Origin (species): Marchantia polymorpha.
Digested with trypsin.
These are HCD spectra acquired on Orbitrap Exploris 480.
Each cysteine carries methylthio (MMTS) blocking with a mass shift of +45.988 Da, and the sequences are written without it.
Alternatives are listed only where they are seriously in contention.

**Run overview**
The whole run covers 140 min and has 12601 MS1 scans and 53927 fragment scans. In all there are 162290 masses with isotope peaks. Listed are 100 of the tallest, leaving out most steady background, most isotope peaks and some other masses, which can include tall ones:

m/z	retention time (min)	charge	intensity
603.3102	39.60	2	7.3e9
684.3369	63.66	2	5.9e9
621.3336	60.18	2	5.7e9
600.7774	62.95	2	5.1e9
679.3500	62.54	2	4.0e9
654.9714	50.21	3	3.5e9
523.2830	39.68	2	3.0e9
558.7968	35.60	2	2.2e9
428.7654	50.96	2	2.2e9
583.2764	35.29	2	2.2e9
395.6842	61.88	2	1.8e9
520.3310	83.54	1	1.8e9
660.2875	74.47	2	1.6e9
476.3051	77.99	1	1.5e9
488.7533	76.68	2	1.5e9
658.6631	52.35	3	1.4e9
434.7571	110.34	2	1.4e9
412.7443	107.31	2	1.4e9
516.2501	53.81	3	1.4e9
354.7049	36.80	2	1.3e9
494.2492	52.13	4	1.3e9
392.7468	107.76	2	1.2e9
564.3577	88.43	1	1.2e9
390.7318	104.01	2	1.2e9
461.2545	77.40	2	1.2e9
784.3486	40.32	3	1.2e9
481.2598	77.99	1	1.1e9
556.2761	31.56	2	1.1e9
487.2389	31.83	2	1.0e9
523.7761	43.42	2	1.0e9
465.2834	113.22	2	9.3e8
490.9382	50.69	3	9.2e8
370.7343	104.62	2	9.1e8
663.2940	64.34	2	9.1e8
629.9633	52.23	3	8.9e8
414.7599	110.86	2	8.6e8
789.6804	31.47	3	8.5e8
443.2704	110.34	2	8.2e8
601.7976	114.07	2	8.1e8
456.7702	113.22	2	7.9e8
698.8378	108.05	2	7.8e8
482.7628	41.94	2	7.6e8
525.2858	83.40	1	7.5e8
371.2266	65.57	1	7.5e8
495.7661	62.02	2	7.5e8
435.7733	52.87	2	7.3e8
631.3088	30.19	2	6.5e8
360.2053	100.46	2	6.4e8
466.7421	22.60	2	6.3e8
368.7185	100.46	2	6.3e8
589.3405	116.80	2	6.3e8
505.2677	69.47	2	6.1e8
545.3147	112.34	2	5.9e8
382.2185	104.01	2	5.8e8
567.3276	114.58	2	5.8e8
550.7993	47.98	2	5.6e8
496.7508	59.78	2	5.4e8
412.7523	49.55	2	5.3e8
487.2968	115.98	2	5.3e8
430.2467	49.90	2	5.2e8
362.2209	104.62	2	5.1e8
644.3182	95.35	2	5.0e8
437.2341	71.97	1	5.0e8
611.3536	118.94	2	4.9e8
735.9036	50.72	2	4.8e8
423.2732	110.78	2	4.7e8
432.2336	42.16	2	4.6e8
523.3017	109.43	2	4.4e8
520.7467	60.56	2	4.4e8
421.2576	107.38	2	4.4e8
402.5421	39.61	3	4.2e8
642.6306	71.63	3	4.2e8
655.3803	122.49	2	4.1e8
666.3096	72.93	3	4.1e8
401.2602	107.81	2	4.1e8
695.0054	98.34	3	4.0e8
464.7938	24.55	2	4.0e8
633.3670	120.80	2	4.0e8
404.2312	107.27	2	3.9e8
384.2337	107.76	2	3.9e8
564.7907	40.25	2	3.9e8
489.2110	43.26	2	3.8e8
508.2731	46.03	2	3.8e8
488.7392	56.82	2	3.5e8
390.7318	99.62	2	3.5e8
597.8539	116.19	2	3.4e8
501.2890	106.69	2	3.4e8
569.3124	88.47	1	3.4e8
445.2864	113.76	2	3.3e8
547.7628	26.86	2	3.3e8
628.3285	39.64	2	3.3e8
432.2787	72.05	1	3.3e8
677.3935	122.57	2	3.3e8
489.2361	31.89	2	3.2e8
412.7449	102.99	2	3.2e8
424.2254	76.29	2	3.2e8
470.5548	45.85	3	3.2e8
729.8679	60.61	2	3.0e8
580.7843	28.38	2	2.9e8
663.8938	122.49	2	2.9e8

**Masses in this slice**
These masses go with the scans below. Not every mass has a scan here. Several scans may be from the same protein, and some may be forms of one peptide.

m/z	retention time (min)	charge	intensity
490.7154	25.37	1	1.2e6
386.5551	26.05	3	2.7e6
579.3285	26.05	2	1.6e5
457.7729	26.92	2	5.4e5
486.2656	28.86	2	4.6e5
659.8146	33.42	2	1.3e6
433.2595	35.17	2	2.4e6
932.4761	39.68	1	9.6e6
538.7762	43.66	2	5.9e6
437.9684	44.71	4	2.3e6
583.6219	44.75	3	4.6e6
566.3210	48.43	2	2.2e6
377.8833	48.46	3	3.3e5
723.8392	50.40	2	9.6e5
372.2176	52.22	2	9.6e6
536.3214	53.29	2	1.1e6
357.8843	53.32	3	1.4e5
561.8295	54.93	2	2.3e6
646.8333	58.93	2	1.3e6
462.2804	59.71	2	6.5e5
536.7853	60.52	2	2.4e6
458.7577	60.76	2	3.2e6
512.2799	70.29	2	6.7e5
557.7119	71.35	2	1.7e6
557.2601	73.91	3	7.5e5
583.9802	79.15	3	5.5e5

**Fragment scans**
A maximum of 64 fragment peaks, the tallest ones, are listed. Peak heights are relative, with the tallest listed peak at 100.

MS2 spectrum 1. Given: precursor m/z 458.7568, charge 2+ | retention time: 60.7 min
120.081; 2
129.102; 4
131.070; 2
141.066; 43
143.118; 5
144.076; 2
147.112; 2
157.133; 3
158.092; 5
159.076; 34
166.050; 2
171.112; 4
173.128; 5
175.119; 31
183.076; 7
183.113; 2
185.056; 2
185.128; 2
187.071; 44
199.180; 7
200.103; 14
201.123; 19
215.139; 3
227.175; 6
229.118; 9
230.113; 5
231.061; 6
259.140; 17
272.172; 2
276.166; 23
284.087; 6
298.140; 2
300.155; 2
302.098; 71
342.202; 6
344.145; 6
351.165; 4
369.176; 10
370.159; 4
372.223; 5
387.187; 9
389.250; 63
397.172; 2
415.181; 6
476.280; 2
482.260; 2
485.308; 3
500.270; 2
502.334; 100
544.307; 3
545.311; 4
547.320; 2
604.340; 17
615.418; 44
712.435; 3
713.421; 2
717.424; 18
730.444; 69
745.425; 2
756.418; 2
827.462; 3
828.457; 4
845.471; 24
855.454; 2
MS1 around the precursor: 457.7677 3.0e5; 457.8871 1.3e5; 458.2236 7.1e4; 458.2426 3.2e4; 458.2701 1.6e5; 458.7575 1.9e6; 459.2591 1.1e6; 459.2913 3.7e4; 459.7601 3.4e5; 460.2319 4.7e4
First choice: ADDLLITR (confident)
Protein: Pyruvate dehydrogenase E1 component subunit alpha (AXG93_1052s1020, A0A176VU04)
Assigned peaks: y1-NH3 = 158.092; a2 = 159.076; y1 = 175.119; b2 = 187.071; internal LL-CO = 199.180; internal DL-CO = 201.123; internal IT = 215.139; internal LL = 227.175; internal DL = 229.118; internal DD = 231.061; y2-NH3 = 259.140; y2 = 276.166; b3-H2O = 284.087; b3 = 302.098; internal DLL = 342.202; internal DDL = 344.145; y3-NH3 = 372.223; a4 = 387.187; y3 = 389.250; b4-H2O = 397.172; b4 = 415.181; y4-NH3 = 485.308; y4 = 502.334; y5 = 615.418; y6-H2O = 712.435; y6-NH3 = 713.421; y6 = 730.444; y7-H2O = 827.462; y7 = 845.471

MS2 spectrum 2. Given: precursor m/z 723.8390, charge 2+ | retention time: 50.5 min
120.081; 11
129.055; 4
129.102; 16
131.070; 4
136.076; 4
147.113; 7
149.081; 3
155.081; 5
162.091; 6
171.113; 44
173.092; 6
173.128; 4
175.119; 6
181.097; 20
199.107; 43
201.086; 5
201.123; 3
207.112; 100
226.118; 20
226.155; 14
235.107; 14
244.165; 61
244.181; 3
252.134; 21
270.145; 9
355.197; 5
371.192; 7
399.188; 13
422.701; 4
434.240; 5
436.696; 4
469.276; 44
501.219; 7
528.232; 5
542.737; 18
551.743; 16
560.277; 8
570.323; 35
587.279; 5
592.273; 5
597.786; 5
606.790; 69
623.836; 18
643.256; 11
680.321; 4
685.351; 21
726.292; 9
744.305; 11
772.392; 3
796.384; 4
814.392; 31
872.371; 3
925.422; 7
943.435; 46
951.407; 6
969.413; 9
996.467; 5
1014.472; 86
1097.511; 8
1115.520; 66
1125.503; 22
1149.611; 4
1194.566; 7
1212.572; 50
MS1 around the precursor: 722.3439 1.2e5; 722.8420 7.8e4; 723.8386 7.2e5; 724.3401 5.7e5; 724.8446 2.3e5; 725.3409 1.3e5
First choice: SFPTAEEDTPQPK (confident)
Protein: Uncharacterized protein (AXG93_285s1480, A0A176VRK3)
Assigned peaks: F immonium = 120.081; y1-H2O = 129.102; y1 = 147.113; internal TA-H2O = 155.081; internal PT-CO = 171.113; internal TA = 173.092; internal PT-H2O = 181.097; internal PT = 199.107; internal AE = 201.086; a2 = 207.112; internal PQ = 226.118; y2-H2O = 226.155; b2 = 235.107; y2 = 244.165; internal PTA-H2O = 252.134; internal PTA = 270.145; y3-NH3 = 355.197; y7-NH3++ = 399.188; y4 = 469.276; internal PTAEE = 528.232; y5 = 570.323; y11-H2O++ = 597.786; y11++ = 606.790; internal PTAEED = 643.256; y12++ = 680.321; y6 = 685.351; y7-H2O = 796.384; y7 = 814.392; y8-H2O = 925.422; y8 = 943.435; y9-H2O = 996.467; y9 = 1014.472; y10-H2O = 1097.511; y10 = 1115.520; y11-H2O = 1194.566; y11 = 1212.572

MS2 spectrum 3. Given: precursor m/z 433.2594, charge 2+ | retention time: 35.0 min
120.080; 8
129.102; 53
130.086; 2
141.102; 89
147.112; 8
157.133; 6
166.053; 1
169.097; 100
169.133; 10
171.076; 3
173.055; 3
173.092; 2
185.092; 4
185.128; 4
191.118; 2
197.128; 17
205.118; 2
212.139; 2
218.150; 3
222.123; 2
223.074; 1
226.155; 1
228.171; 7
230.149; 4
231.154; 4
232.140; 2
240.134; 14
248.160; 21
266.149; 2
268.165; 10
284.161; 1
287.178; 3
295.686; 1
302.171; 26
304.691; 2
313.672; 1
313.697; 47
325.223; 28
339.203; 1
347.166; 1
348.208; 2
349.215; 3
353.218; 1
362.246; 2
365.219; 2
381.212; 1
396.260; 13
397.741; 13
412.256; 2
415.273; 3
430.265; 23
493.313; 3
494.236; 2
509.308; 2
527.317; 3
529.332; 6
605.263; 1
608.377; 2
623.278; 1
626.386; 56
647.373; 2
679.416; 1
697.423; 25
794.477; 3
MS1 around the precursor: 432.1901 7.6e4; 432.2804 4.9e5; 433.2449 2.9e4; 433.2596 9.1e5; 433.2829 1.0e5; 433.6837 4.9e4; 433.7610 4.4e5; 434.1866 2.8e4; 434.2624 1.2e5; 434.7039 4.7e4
First choice: APAPVKPSV (confident)
Protein: Major facilitator superfamily (MFS) profile domain-containing protein (AXG93_2506s1030, A0A176VZ04)
Assigned peaks: a2 = 141.102; b2 = 169.097; internal PV-CO = 169.133; internal PS = 185.092; internal PV = 197.128; y2 = 205.118; a3 = 212.139; b3-H2O = 222.123; internal KP = 226.155; internal VK = 228.171; b3 = 240.134; internal PAP = 266.149; internal APV = 268.165; y3-H2O = 284.161; y3 = 302.171; y6-H2O++ = 304.691; y6++ = 313.697; internal PVK = 325.223; y7++ = 349.215; internal PAPV = 365.219; internal APVK = 396.260; y8++ = 397.741; y4-H2O = 412.256; y4 = 430.265; internal PAPVK = 493.313; internal PVKPS = 509.308; y5 = 529.332; y6-H2O = 608.377; y6 = 626.386; y7-H2O = 679.416; y7 = 697.423; y8 = 794.477

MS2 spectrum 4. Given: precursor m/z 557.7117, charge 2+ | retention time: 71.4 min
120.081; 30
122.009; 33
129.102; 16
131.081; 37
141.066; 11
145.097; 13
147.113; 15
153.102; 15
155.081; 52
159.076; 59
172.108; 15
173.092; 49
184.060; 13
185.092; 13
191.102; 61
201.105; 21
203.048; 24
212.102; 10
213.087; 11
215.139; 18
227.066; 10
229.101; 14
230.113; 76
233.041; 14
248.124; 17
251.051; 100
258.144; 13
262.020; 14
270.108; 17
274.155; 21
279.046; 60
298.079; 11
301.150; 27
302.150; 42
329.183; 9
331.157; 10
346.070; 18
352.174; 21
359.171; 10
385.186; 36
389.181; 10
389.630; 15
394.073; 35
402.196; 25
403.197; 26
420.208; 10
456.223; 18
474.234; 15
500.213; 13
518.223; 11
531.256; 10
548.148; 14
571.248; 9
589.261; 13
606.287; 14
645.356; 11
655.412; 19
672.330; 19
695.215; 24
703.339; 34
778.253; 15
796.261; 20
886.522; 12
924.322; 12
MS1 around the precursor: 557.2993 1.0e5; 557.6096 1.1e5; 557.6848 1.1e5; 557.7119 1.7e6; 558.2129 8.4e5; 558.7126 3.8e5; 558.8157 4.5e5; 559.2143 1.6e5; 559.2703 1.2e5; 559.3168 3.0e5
First choice: CEDPGFTAGTA (confident)
Protein: Pyruvate dehydrogenase E1 component subunit alpha (AXG93_1052s1020, A0A176VU04)
Assigned peaks: F immonium = 120.081; a1 = 122.009; internal GT-CO = 131.081; internal GT-H2O = 141.066; internal PG = 155.081; internal GT = 159.076; y2-H2O = 173.092; internal DP-CO = 185.092; y2 = 191.102; internal DP = 213.087; y3-H2O = 230.113; y3 = 248.124; a2 = 251.051; internal DPG = 270.108; b2 = 279.046; y4-H2O = 301.150; internal PGF = 302.150; b3 = 394.073; y5-H2O = 402.196; internal PGFT = 403.197; y5 = 420.208; internal PGFTA = 474.234; internal PGFTAG = 531.256; b5 = 548.148; y7-H2O = 606.287; b6 = 695.215; y8-H2O = 703.339; b7-H2O = 778.253; b7 = 796.261; b9 = 924.322

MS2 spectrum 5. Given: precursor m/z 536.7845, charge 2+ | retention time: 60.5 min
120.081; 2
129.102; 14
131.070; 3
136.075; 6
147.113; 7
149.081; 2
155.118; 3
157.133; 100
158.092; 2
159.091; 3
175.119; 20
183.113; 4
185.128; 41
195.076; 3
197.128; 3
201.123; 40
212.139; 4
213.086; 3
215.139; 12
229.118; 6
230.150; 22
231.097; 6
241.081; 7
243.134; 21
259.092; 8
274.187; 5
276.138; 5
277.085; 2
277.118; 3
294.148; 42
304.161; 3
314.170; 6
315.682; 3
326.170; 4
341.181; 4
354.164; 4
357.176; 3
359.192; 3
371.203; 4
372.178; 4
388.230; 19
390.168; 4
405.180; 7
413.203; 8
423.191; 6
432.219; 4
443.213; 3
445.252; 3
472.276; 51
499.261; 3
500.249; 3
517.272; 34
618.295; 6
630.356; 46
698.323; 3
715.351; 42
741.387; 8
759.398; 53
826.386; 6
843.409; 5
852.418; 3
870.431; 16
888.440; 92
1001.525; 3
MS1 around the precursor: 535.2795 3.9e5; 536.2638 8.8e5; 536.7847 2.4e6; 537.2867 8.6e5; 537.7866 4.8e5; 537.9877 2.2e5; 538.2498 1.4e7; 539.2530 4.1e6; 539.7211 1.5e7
First choice: ALEELENVR (confident)
Protein: starch synthase (Mp_1g14910, A0AAF6AQA3)
Assigned peaks: a2 = 157.133; y1-NH3 = 158.092; y1 = 175.119; b2 = 185.128; internal LE-CO = 215.139; internal EE-CO = 231.097; internal EE-H2O = 241.081; internal LE = 243.134; internal EE = 259.092; y2 = 274.187; b3 = 314.170; y5++ = 315.682; internal LEE-H2O = 354.164; internal LEN = 357.176; y3-NH3 = 371.203; internal LEE = 372.178; y3 = 388.230; b4 = 443.213; y4-H2O = 499.261; y4-NH3 = 500.249; y4 = 517.272; y5 = 630.356; y6-H2O = 741.387; y6 = 759.398; y7-H2O = 870.431; y7 = 888.440; y8 = 1001.525

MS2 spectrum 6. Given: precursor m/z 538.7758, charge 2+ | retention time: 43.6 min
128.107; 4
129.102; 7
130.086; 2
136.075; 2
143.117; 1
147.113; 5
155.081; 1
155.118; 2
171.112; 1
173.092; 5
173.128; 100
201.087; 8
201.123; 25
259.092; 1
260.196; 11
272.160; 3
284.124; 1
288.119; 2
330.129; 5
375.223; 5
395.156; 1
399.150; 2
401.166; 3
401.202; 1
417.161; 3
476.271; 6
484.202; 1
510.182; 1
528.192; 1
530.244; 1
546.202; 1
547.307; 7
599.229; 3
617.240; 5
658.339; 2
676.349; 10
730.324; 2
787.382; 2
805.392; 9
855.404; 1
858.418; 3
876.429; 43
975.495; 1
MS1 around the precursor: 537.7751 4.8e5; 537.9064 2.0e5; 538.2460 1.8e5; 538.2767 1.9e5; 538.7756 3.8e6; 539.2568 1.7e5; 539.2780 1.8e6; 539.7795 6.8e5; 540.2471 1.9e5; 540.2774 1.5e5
First choice: TVAEEATDLK (confident)
Protein: Major facilitator superfamily (MFS) profile domain-containing protein (AXG93_2506s1030, A0A176VZ04)
Assigned peaks: y1-H2O = 129.102; y1-NH3 = 130.086; internal VA-CO = 143.117; y1 = 147.113; internal AT-H2O = 155.081; internal VA = 171.112; internal AT = 173.092; a2 = 173.128; internal AE = 201.087; b2 = 201.123; internal EE = 259.092; y2 = 260.196; b3 = 272.160; internal ATD = 288.119; internal AEE = 330.129; y3 = 375.223; internal AEEA = 401.166; b4 = 401.202; internal EATD = 417.161; y4 = 476.271; b5 = 530.244; y5 = 547.307; y6-H2O = 658.339; y6 = 676.349; y7-H2O = 787.382; y7 = 805.392; y8-H2O = 858.418; y8 = 876.429; y9 = 975.495

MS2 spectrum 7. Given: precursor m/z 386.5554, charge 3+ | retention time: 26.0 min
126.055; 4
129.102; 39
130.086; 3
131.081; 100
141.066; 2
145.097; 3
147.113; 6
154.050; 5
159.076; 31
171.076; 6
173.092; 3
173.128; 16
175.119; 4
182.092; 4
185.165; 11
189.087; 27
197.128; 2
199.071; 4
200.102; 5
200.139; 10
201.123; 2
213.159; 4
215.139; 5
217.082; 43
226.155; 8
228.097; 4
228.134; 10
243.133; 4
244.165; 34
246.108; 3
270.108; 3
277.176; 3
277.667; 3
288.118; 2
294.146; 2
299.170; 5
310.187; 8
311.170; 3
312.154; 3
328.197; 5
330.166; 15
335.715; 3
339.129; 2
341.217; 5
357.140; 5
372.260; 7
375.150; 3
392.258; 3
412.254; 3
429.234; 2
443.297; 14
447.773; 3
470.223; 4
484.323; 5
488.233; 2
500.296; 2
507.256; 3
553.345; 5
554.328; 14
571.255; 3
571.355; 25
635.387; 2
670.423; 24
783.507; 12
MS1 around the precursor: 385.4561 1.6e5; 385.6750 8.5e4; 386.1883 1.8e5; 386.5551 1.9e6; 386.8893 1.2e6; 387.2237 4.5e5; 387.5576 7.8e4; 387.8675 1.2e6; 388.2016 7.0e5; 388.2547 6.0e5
First choice: SASELVQAKPK (confident)
Protein: Pyruvate dehydrogenase E1 component subunit alpha (AXG93_1052s1020, A0A176VU04)
Assigned peaks: y1-H2O = 129.102; y1-NH3 = 130.086; a2 = 131.081; b2-H2O = 141.066; y1 = 147.113; b2 = 159.076; internal LV-CO = 185.165; internal SE-CO = 189.087; internal SE-H2O = 199.071; internal QA = 200.102; internal AK = 200.139; internal LV = 213.159; internal EL-CO = 215.139; internal SE = 217.082; y2-H2O = 226.155; b3-H2O = 228.097; internal VQ = 228.134; internal EL = 243.133; y2 = 244.165; b3 = 246.108; internal ASE-H2O = 270.108; y5-NH3++ = 277.667; internal ASE = 288.118; internal VQA = 299.170; internal SEL-H2O = 312.154; internal QAK = 328.197; internal SEL = 330.166; y6++ = 335.715; internal LVQ = 341.217; b4-H2O = 357.140; y3 = 372.260; b4 = 375.150; y7++ = 392.258; internal LVQA = 412.254; internal SELV = 429.234; y4 = 443.297; y8-H2O++ = 447.773; b5-H2O = 470.223; b5 = 488.233; y9++ = 500.296; y5-NH3 = 554.328; y5 = 571.355; y6 = 670.423; y7 = 783.507

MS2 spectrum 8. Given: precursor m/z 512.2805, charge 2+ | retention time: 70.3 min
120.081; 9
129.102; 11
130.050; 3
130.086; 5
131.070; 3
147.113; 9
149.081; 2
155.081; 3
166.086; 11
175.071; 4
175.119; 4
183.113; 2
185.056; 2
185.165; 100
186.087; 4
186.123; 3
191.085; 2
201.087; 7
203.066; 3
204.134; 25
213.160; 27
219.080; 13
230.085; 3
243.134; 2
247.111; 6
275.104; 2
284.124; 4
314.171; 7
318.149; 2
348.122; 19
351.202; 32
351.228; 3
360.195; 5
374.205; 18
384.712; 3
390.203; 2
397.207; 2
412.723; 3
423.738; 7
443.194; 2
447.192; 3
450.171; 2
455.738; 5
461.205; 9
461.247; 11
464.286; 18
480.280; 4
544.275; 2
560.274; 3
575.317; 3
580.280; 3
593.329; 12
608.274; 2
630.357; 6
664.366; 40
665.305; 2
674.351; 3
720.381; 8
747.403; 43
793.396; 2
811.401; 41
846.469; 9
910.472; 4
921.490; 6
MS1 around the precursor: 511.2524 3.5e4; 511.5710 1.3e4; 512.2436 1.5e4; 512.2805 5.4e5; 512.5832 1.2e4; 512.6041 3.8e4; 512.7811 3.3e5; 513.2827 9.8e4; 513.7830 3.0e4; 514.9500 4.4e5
First choice: LVM(ox)AELFGK (confident)
Protein: Pyruvate dehydrogenase E1 component subunit alpha (AXG93_1052s1020, A0A176VU04)
Assigned peaks: F immonium = 120.081; y1-H2O = 129.102; y1-NH3 = 130.086; y1 = 147.113; a2 = 185.165; y2-H2O = 186.123; internal M(ox)A-CO = 191.085; internal AE = 201.087; y2 = 204.134; b2 = 213.160; internal M(ox)A = 219.080; internal EL = 243.134; internal VM(ox) = 247.111; internal AEL = 314.171; internal VM(ox)A = 318.149; internal M(ox)AE = 348.122; y3 = 351.202; b3 = 360.195; internal ELF = 390.203; y8-CH4SO++ = 423.738; internal VM(ox)AE = 447.192; y8++ = 455.738; internal M(ox)AEL = 461.205; y4 = 464.286; prec-CH4SO++ = 480.280; b5 = 560.274; y5-H2O = 575.317; y5 = 593.329; y6 = 664.366; y7-CH4SO = 747.403; y7-H2O = 793.396; y7 = 811.401; y8-CH4SO = 846.469; y8 = 910.472

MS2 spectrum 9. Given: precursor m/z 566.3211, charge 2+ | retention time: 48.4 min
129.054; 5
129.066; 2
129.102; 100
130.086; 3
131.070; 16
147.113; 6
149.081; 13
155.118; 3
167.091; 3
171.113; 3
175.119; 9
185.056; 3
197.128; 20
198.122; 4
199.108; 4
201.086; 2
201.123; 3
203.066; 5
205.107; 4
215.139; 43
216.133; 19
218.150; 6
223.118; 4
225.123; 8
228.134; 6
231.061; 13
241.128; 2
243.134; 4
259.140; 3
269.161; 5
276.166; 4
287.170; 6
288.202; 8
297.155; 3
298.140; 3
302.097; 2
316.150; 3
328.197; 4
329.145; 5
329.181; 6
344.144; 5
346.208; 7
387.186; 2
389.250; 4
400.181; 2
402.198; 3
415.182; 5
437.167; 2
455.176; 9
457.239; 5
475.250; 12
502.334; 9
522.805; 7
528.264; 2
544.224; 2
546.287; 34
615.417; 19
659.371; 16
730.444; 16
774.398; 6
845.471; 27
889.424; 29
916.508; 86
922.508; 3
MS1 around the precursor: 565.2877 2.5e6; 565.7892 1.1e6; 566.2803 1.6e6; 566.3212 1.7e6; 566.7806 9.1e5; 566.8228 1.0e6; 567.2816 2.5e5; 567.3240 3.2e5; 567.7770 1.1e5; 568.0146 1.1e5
Against scan 1, the neutral mass is about 215.13 Da heavier. The peaks in common include scan 1's y1, y2, y3, y4, y5, y6 and y7. Shifted by that mass: scan 1's b2 to 402.198 (b4 here).
First choice: SKADDLLITR (confident)
Protein: Pyruvate dehydrogenase E1 component subunit alpha (AXG93_1052s1020, A0A176VU04)
Assigned peaks: y1 = 175.119; b2-H2O = 198.122; b2-NH3 = 199.108; b2 = 216.133; y2-NH3 = 259.140; b3-H2O = 269.161; y2 = 276.166; b3 = 287.170; internal ADD = 302.097; internal DDL = 344.144; y3 = 389.250; b4 = 402.198; internal ADDL = 415.182; y4 = 502.334; y9++ = 522.805; y5 = 615.417; y6 = 730.444; y7 = 845.471; y8 = 916.508

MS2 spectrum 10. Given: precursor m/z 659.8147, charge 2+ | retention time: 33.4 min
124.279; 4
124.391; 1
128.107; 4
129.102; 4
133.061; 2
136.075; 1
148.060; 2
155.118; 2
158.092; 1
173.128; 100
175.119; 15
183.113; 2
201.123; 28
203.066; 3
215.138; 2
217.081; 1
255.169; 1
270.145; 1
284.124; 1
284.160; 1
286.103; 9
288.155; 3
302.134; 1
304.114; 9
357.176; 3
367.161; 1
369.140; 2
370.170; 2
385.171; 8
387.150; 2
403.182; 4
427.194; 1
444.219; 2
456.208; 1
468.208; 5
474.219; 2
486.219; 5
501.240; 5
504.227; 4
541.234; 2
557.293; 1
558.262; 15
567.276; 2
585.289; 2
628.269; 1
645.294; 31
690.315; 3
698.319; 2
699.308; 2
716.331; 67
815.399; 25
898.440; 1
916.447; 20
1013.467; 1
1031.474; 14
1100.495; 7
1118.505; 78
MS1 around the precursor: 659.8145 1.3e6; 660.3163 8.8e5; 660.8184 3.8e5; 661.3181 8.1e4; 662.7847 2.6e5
First choice: TVSDTVASGGGPDR (confident)
Protein: Molybdopterin biosynthesis protein CNX1 (AXG93_4295s1190, A0A176WB58)
Assigned peaks: y1-NH3 = 158.092; a2 = 173.128; y1 = 175.119; b2-H2O = 183.113; b2 = 201.123; internal SD = 203.066; internal DT = 217.081; b3-H2O = 270.145; internal VSD-H2O = 284.124; internal SDT-H2O = 286.103; b3 = 288.155; internal VSD = 302.134; internal SDT = 304.114; y3-NH3 = 370.170; b4-H2O = 385.171; b4 = 403.182; y4-NH3 = 427.194; y4 = 444.219; b5-H2O = 486.219; y5 = 501.240; b5 = 504.227; y6-NH3 = 541.234; y6 = 558.262; b6-H2O = 585.289; y7-NH3 = 628.269; y7 = 645.294; y8-H2O = 698.319; y8-NH3 = 699.308; y8 = 716.331; y9 = 815.399; y10-H2O = 898.440; y10 = 916.447; y11-H2O = 1013.467; y11 = 1031.474; y12-H2O = 1100.495; y12 = 1118.505

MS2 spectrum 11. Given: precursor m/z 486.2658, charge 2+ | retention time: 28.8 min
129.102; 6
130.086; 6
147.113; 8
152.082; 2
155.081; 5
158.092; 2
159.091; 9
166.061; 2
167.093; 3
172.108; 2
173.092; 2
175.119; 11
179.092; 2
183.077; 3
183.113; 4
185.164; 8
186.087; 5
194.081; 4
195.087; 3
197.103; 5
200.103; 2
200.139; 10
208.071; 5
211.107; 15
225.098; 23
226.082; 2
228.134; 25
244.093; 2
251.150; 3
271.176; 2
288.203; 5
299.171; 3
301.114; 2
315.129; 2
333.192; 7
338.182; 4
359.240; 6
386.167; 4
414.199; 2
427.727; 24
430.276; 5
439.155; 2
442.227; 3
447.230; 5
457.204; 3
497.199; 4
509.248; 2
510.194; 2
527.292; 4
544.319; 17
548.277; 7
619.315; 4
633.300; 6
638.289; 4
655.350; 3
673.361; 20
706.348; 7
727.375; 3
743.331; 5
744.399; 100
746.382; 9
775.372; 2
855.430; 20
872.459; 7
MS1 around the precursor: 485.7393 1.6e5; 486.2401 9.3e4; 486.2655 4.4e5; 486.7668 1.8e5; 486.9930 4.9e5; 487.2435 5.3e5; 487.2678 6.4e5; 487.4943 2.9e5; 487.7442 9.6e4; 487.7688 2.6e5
First choice: VQAENAALR (confident)
Protein: starch synthase (Mp_1g14910, A0AAF6AQA3)
Assigned peaks: y1-NH3 = 158.092; internal QA-CO = 172.108; y1 = 175.119; internal NA = 186.087; internal QA = 200.103; a2 = 200.139; b2-NH3 = 211.107; internal EN-H2O = 226.082; b2 = 228.134; internal EN = 244.093; a3 = 271.176; y2 = 288.203; b3 = 299.171; internal AEN = 315.129; y3 = 359.240; internal AENA = 386.167; y8-H2O++ = 427.727; y4 = 430.276; y5-NH3 = 527.292; y5 = 544.319; y6-H2O = 655.350; y6 = 673.361; y7-NH3 = 727.375; y7 = 744.399; y8-NH3 = 855.430; y8 = 872.459

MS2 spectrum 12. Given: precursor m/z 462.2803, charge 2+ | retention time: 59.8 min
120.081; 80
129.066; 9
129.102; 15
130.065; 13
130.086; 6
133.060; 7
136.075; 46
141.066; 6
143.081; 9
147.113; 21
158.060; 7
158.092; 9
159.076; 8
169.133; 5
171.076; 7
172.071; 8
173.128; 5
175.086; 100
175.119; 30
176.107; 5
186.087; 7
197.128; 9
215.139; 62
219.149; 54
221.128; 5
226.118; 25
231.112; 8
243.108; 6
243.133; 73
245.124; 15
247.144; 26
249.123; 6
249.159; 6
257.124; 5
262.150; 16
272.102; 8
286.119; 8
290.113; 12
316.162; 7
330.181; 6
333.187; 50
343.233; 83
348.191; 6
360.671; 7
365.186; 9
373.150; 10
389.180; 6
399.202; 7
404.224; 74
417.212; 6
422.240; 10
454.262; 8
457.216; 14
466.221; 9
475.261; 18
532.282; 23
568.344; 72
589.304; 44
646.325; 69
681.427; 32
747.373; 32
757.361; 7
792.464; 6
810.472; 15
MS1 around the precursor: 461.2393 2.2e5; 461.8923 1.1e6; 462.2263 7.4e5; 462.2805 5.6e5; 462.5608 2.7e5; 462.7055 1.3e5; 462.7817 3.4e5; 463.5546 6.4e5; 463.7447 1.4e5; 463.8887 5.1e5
First choice: IEIPQPVK (confident)
Protein: starch synthase (Mp_1g14910, A0AAF6AQA3)
Assigned peaks: y1-H2O = 129.102; y1-NH3 = 130.086; y1 = 147.113; a2 = 215.139; b2 = 243.133; y3 = 343.233; internal PQPV = 422.240; y4-NH3 = 454.262; y5 = 568.344; y6 = 681.427; y7-H2O = 792.464; y7 = 810.472

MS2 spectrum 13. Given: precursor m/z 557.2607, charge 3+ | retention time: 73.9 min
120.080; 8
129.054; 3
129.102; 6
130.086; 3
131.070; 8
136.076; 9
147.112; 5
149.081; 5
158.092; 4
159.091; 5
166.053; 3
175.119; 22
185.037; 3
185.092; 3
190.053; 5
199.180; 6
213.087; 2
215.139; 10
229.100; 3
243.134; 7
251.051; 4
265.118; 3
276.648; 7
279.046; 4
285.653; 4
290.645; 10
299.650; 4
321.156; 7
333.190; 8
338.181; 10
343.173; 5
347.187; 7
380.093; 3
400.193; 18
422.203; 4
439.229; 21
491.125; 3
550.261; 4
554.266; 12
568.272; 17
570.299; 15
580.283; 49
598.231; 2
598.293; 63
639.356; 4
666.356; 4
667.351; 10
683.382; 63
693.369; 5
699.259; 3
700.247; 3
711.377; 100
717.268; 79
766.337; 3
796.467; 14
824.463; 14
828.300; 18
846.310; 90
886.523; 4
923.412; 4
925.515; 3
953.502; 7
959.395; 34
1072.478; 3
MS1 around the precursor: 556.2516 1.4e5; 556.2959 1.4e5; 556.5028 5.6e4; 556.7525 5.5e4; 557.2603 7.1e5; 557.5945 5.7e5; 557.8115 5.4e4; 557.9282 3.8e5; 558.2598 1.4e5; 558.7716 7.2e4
First choice: RGEGPTLIECETYR (confident)
Protein: Pyruvate dehydrogenase E1 component subunit alpha (AXG93_1052s1020, A0A176VU04)
Assigned peaks: Y immonium = 136.076; y1-NH3 = 158.092; y1 = 175.119; internal TL = 215.139; internal IE = 243.134; internal EC-CO = 251.051; internal TY = 265.118; internal EC = 279.046; b6-H2O++ = 290.645; b6++ = 299.650; y2-NH3 = 321.156; y2 = 338.181; b3 = 343.173; b7-H2O++ = 347.187; internal CET = 380.093; b4 = 400.193; y3-NH3 = 422.203; y3 = 439.229; y4-H2O = 550.261; y4 = 568.272; a6 = 570.299; b6-H2O = 580.283; b6 = 598.293; a7 = 683.382; b7-H2O = 693.369; y5-H2O = 699.259; y5-NH3 = 700.247; b7 = 711.377; y5 = 717.268; a8 = 796.467; b8 = 824.463; y6-H2O = 828.300; y6 = 846.310; b9 = 953.502; y7 = 959.395; y8 = 1072.478

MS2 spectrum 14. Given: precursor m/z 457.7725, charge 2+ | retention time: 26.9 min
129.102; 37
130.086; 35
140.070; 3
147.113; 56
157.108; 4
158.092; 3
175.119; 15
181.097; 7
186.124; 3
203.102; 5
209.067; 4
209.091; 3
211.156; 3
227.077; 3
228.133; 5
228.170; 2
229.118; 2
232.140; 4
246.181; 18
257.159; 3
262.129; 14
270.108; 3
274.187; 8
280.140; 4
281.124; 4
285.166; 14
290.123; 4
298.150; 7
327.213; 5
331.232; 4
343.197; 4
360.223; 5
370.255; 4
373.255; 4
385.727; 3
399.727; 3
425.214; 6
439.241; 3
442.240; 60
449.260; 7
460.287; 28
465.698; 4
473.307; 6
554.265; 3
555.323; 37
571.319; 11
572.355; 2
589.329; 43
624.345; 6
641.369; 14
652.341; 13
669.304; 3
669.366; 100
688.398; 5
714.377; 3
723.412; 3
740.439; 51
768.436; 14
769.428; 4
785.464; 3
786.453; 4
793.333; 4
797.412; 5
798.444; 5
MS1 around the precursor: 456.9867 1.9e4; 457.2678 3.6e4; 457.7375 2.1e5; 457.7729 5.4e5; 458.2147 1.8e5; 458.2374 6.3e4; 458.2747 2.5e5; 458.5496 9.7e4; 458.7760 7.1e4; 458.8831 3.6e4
First choice: RVADLNVK (confident)
Protein: starch synthase (Mp_1g14910, A0AAF6AQA3)
Assigned peaks: y1-H2O = 129.102; y1-NH3 = 130.086; y1 = 147.113; internal LN = 228.133; y2-H2O = 228.170; internal DL = 229.118; y2 = 246.181; b3 = 327.213; y3-NH3 = 343.197; y3 = 360.223; b4-NH3 = 425.214; b4 = 442.240; prec-NH3++ = 449.260; y4 = 473.307; b5 = 555.323; a6 = 641.369; b6-NH3 = 652.341; b6 = 669.366; a7 = 740.439; b7 = 768.436

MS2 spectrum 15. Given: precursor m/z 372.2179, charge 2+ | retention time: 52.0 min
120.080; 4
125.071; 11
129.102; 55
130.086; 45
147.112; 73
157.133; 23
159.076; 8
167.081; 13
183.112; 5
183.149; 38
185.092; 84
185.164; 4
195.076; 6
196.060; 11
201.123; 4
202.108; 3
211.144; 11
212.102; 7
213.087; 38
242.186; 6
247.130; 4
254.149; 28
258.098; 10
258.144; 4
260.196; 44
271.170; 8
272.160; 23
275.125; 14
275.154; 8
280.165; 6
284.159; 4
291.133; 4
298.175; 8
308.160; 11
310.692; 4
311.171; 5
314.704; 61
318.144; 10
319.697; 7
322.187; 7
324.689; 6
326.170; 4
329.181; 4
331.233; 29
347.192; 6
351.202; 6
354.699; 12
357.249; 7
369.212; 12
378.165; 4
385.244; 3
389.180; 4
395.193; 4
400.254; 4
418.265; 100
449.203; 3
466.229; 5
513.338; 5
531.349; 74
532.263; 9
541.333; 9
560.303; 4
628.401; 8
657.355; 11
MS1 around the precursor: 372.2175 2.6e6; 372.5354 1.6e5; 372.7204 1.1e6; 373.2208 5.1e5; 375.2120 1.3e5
First choice: DPISALK (confident)
Protein: Pyruvate dehydrogenase E1 component subunit alpha (AXG93_1052s1020, A0A176VU04)
Assigned peaks: y1-H2O = 129.102; y1-NH3 = 130.086; y1 = 147.112; internal SA = 159.076; internal PI-CO = 183.149; a2 = 185.092; b2-H2O = 195.076; y4-NH3++ = 201.123; internal PI = 211.144; b2 = 213.087; y2-H2O = 242.186; internal ISA-H2O = 254.149; y2 = 260.196; internal ISA = 272.160; a3 = 298.175; b3-H2O = 308.160; y6++ = 314.704; b3 = 326.170; y3 = 331.233; internal PISA = 369.212; internal ISAL = 385.244; b4-H2O = 395.193; y4-H2O = 400.254; y4 = 418.265; b5-H2O = 466.229; y5-H2O = 513.338; y5 = 531.349; y6 = 628.401

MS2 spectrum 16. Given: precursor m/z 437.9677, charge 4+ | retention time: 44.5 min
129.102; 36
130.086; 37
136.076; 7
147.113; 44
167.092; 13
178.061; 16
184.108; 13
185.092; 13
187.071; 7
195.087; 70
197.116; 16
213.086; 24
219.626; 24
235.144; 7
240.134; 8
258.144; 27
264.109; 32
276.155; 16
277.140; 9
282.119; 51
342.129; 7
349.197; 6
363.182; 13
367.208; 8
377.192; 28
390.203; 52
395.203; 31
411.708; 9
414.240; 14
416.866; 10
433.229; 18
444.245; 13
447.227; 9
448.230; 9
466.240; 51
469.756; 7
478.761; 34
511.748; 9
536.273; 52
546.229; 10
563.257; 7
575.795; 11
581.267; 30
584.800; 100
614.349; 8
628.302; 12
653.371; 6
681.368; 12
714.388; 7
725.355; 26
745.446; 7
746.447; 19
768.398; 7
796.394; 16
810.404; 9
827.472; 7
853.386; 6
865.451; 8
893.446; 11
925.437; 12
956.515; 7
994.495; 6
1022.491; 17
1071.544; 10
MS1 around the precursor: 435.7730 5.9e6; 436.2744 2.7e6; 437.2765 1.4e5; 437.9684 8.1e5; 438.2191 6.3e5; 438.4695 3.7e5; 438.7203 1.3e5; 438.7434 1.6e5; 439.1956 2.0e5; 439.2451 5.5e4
First choice: GHSLADPDELRNPAEK (confident)
Protein: Pyruvate dehydrogenase E1 component subunit alpha (AXG93_1052s1020, A0A176VU04)
Assigned peaks: y1-H2O = 129.102; y1-NH3 = 130.086; y1 = 147.113; a2 = 167.092; internal DP-CO = 185.092; internal AD = 187.071; b2 = 195.087; internal DP = 213.086; y2-H2O = 258.144; b3-H2O = 264.109; y2 = 276.155; b3 = 282.119; internal PDE = 342.129; a4 = 367.208; b4-H2O = 377.192; y10+++ = 390.203; b4 = 395.203; y7++ = 414.240; y4 = 444.245; b5-H2O = 448.230; b5 = 466.240; y8-H2O++ = 469.756; y8++ = 478.761; y9++ = 536.273; b6-H2O = 563.257; y10-H2O++ = 575.795; b6 = 581.267; y10++ = 584.800; y6 = 714.388; internal PDELRN = 725.355; y7 = 827.472; y8 = 956.515; y9 = 1071.544

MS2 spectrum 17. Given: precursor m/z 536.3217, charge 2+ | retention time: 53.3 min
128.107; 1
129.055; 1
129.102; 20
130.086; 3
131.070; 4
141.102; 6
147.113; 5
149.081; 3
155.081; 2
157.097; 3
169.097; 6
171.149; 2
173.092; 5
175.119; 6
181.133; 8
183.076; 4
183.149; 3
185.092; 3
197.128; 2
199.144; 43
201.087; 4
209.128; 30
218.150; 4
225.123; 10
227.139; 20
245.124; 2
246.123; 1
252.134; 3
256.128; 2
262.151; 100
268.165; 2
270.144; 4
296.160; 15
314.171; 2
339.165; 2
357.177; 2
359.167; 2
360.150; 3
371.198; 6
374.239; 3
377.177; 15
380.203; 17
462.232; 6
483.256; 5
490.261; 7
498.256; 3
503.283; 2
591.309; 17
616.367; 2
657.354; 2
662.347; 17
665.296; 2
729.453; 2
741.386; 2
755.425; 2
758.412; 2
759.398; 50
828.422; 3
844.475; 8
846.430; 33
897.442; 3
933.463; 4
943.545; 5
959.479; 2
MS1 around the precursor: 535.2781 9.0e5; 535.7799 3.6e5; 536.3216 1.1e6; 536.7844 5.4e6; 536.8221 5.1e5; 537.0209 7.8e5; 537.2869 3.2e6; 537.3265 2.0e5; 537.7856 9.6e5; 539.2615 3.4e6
First choice: KVDILEGVAK (probable)
Protein: Molybdopterin biosynthesis protein CNX1 (AXG93_4295s1190, A0A176WB58)
Assigned peaks: y1-H2O = 129.102; y1-NH3 = 130.086; y1 = 147.113; y2 = 218.150; y4 = 374.239; y5 = 503.283; y6 = 616.367; y7 = 729.453; b7 = 755.425; y8 = 844.475; y9 = 943.545

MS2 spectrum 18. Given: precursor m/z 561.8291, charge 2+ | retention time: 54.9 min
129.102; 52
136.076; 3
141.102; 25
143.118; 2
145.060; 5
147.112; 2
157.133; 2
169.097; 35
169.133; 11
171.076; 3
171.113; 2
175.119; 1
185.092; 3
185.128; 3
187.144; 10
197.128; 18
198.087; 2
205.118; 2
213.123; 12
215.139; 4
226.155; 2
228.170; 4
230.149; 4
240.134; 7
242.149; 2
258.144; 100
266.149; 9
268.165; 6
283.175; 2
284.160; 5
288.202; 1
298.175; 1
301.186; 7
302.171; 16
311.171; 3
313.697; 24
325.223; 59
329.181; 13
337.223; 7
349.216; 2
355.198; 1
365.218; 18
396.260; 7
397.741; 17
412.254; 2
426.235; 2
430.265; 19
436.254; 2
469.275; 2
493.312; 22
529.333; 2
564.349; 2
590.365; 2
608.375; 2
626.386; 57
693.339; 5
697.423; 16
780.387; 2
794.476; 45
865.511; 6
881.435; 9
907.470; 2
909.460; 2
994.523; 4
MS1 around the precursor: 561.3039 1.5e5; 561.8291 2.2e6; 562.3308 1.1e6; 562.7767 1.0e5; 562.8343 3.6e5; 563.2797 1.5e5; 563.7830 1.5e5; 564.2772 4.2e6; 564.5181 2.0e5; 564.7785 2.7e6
Relative to scan 3, the neutral mass is about 257.14 Da heavier. The peaks in common include scan 3's y4, y5, y6, y6++, y7, y7++, y8 and y8++. Shifted by that mass: that scan's b2 to 426.235 (b5 here).
First choice: SGLAPAPVKPSV (confident)
Protein: Major facilitator superfamily (MFS) profile domain-containing protein (AXG93_2506s1030, A0A176VZ04)
Assigned peaks: internal AP-CO = 141.102; internal GL-CO = 143.118; b2 = 145.060; internal LA-CO = 157.133; internal AP = 169.097; internal PV-CO = 169.133; internal GL = 171.113; internal PS = 185.092; internal LA = 185.128; internal PV = 197.128; y2 = 205.118; internal KP = 226.155; internal VK = 228.170; a3 = 230.149; b3-H2O = 240.134; internal GLA = 242.149; b3 = 258.144; internal PAP = 266.149; internal APV = 268.165; y3-H2O = 284.160; a4 = 301.186; y3 = 302.171; b4-H2O = 311.171; y6++ = 313.697; internal PVK = 325.223; b4 = 329.181; y7++ = 349.216; internal PAPV = 365.218; internal APVK = 396.260; y8++ = 397.741; y4-H2O = 412.254; b5 = 426.235; y4 = 430.265; internal PAPVK = 493.312; y5 = 529.333; internal PAPVKP = 590.365; y6-H2O = 608.375; y6 = 626.386; y7 = 697.423; y8 = 794.476; y9 = 865.511

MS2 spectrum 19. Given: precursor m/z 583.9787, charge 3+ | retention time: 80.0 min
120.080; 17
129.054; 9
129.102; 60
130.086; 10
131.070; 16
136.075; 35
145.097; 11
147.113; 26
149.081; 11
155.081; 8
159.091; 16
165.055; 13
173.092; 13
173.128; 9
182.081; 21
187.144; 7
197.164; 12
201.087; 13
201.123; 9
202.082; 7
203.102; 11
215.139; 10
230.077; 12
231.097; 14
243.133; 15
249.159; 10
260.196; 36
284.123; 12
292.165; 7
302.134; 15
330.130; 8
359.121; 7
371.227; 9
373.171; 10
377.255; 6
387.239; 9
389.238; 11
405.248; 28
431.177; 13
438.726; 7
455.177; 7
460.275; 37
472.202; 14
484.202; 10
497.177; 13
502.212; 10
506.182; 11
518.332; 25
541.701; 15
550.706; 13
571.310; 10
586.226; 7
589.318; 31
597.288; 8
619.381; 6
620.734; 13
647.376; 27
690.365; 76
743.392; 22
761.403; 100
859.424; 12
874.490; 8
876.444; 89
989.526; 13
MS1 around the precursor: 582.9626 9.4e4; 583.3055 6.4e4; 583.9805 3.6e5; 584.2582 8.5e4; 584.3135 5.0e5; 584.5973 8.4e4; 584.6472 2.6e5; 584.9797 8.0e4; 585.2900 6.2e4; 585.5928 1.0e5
First choice: KYILENDLATEAELK (confident)
Protein: Pyruvate dehydrogenase E1 component subunit alpha (AXG93_1052s1020, A0A176VU04)
Assigned peaks: y1-H2O = 129.102; y1-NH3 = 130.086; Y immonium = 136.075; internal AT-CO = 145.097; y1 = 147.113; internal AT-H2O = 155.081; internal AT = 173.092; internal EA = 201.087; internal ND-CO = 202.082; internal TE-CO = 203.102; internal LE-CO = 215.139; internal ND = 230.077; internal TE = 231.097; internal LE = 243.133; y2 = 260.196; internal ATE-H2O = 284.123; b2 = 292.165; internal ATE = 302.134; internal EAE = 330.130; internal END = 359.121; y3-H2O = 371.227; internal ATEA = 373.171; a3 = 377.255; b3-H2O = 387.239; y3 = 389.238; b3 = 405.248; internal TEAE = 431.177; b7++ = 438.726; y4 = 460.275; internal LEND = 472.202; b4 = 518.332; y5-H2O = 571.310; y5 = 589.318; a5 = 619.381; b5 = 647.376; y6 = 690.365; y7-H2O = 743.392; y7 = 761.403; b7-NH3 = 859.424; y8 = 874.490; b7 = 876.444; b8 = 989.526

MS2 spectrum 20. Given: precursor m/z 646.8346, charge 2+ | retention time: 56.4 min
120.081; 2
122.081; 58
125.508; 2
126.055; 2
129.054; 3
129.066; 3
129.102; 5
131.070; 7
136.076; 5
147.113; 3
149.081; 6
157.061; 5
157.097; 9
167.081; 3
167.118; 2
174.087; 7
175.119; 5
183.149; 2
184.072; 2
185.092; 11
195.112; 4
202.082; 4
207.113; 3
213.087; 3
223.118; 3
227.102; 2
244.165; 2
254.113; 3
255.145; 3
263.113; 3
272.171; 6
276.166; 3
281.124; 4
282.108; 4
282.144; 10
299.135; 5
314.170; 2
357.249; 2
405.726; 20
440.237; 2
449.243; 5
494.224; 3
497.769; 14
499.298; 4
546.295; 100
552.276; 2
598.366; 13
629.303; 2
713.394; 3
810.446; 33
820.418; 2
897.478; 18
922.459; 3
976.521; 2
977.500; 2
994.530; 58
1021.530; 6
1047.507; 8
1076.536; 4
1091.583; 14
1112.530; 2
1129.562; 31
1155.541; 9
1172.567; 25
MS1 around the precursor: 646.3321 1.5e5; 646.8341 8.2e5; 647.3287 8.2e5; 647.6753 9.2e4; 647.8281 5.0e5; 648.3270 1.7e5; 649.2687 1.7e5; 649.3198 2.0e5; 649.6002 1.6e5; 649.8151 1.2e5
First choice: NSPPSPDVNLPR (confident)
Protein: starch synthase (Mp_1g14910, A0AAF6AQA3)
Assigned peaks: internal SP-CO = 157.097; internal SP-H2O = 167.081; internal PP-CO = 167.118; a2 = 174.087; y1 = 175.119; b2-H2O = 184.072; internal SP = 185.092; internal PP = 195.112; b2 = 202.082; internal PD = 213.087; y2-NH3 = 255.145; y2 = 272.171; b3-H2O = 281.124; b3-NH3 = 282.108; internal SPP = 282.144; b3 = 299.135; y7++ = 405.726; y8-H2O++ = 440.237; y8++ = 449.243; internal PPSPD = 494.224; y9++ = 497.769; y4 = 499.298; y10++ = 546.295; y5 = 598.366; y6 = 713.394; y7 = 810.446; y8 = 897.478; y9-H2O = 976.521; y9-NH3 = 977.500; y9 = 994.530; y10 = 1091.583

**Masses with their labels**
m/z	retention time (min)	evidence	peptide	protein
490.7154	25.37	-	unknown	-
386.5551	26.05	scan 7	SASELVQAKPK	Pyruvate dehydrogenase E1 component subunit alpha (A0A176VU04)
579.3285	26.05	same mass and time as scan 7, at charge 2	SASELVQAKPK	Pyruvate dehydrogenase E1 component subunit alpha (A0A176VU04)
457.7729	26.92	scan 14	RVADLNVK	starch synthase (A0AAF6AQA3)
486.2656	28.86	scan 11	VQAENAALR	starch synthase (A0AAF6AQA3)
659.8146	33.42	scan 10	TVSDTVASGGGPDR	Molybdopterin biosynthesis protein CNX1 (A0A176WB58)
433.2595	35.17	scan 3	APAPVKPSV	Major facilitator superfamily (MFS) profile domain-containing protein (A0A176VZ04)
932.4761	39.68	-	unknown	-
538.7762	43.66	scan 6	TVAEEATDLK	Major facilitator superfamily (MFS) profile domain-containing protein (A0A176VZ04)
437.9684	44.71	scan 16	GHSLADPDELRNPAEK	Pyruvate dehydrogenase E1 component subunit alpha (A0A176VU04)
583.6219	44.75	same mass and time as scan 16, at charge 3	GHSLADPDELRNPAEK	Pyruvate dehydrogenase E1 component subunit alpha (A0A176VU04)
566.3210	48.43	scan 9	SKADDLLITR	Pyruvate dehydrogenase E1 component subunit alpha (A0A176VU04)
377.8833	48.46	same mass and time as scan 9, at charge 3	SKADDLLITR	Pyruvate dehydrogenase E1 component subunit alpha (A0A176VU04)
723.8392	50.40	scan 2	SFPTAEEDTPQPK	Uncharacterized protein (A0A176VRK3)
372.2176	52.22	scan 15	DPISALK	Pyruvate dehydrogenase E1 component subunit alpha (A0A176VU04)
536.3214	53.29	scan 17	KVDILEGVAK	Molybdopterin biosynthesis protein CNX1 (A0A176WB58)
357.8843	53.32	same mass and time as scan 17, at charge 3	KVDILEGVAK	Molybdopterin biosynthesis protein CNX1 (A0A176WB58)
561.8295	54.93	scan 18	SGLAPAPVKPSV	Major facilitator superfamily (MFS) profile domain-containing protein (A0A176VZ04)
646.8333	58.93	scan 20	NSPPSPDVNLPR	starch synthase (A0AAF6AQA3)
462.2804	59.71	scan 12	IEIPQPVK	starch synthase (A0AAF6AQA3)
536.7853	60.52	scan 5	ALEELENVR	starch synthase (A0AAF6AQA3)
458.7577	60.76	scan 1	ADDLLITR	Pyruvate dehydrogenase E1 component subunit alpha (A0A176VU04)
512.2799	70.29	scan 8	LVM(ox)AELFGK	Pyruvate dehydrogenase E1 component subunit alpha (A0A176VU04)
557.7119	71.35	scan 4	CEDPGFTAGTA	Pyruvate dehydrogenase E1 component subunit alpha (A0A176VU04)
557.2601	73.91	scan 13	RGEGPTLIECETYR	Pyruvate dehydrogenase E1 component subunit alpha (A0A176VU04)
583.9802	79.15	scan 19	KYILENDLATEAELK	Pyruvate dehydrogenase E1 component subunit alpha (A0A176VU04)

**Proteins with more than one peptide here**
- Scans 1, 4, 7, 8, 9, 13, 15, 16 and 19: 9 peptides of Pyruvate dehydrogenase E1 component subunit alpha (AXG93_1052s1020, A0A176VU04). These scans cover residues 67-87, 162-170, 315-328, 331-346, 353-374 and 423-433 of its 435 residues.
- Scans 3, 6 and 18: 3 peptides of Major facilitator superfamily (MFS) profile domain-containing protein (AXG93_2506s1030, A0A176VZ04). These scans cover residues 34-43 and 523-534 of its 534 residues.
- Scans 5, 11, 12, 14 and 20: 5 peptides of starch synthase (Mp_1g14910, A0AAF6AQA3). These scans cover residues 117-128, 168-175, 228-236, 345-352 and 452-460 of its 1082 residues.
- Scans 10 and 17: 2 peptides of Molybdopterin biosynthesis protein CNX1 (AXG93_4295s1190, A0A176WB58). These scans cover residues 109-118 and 471-484 of its 672 residues.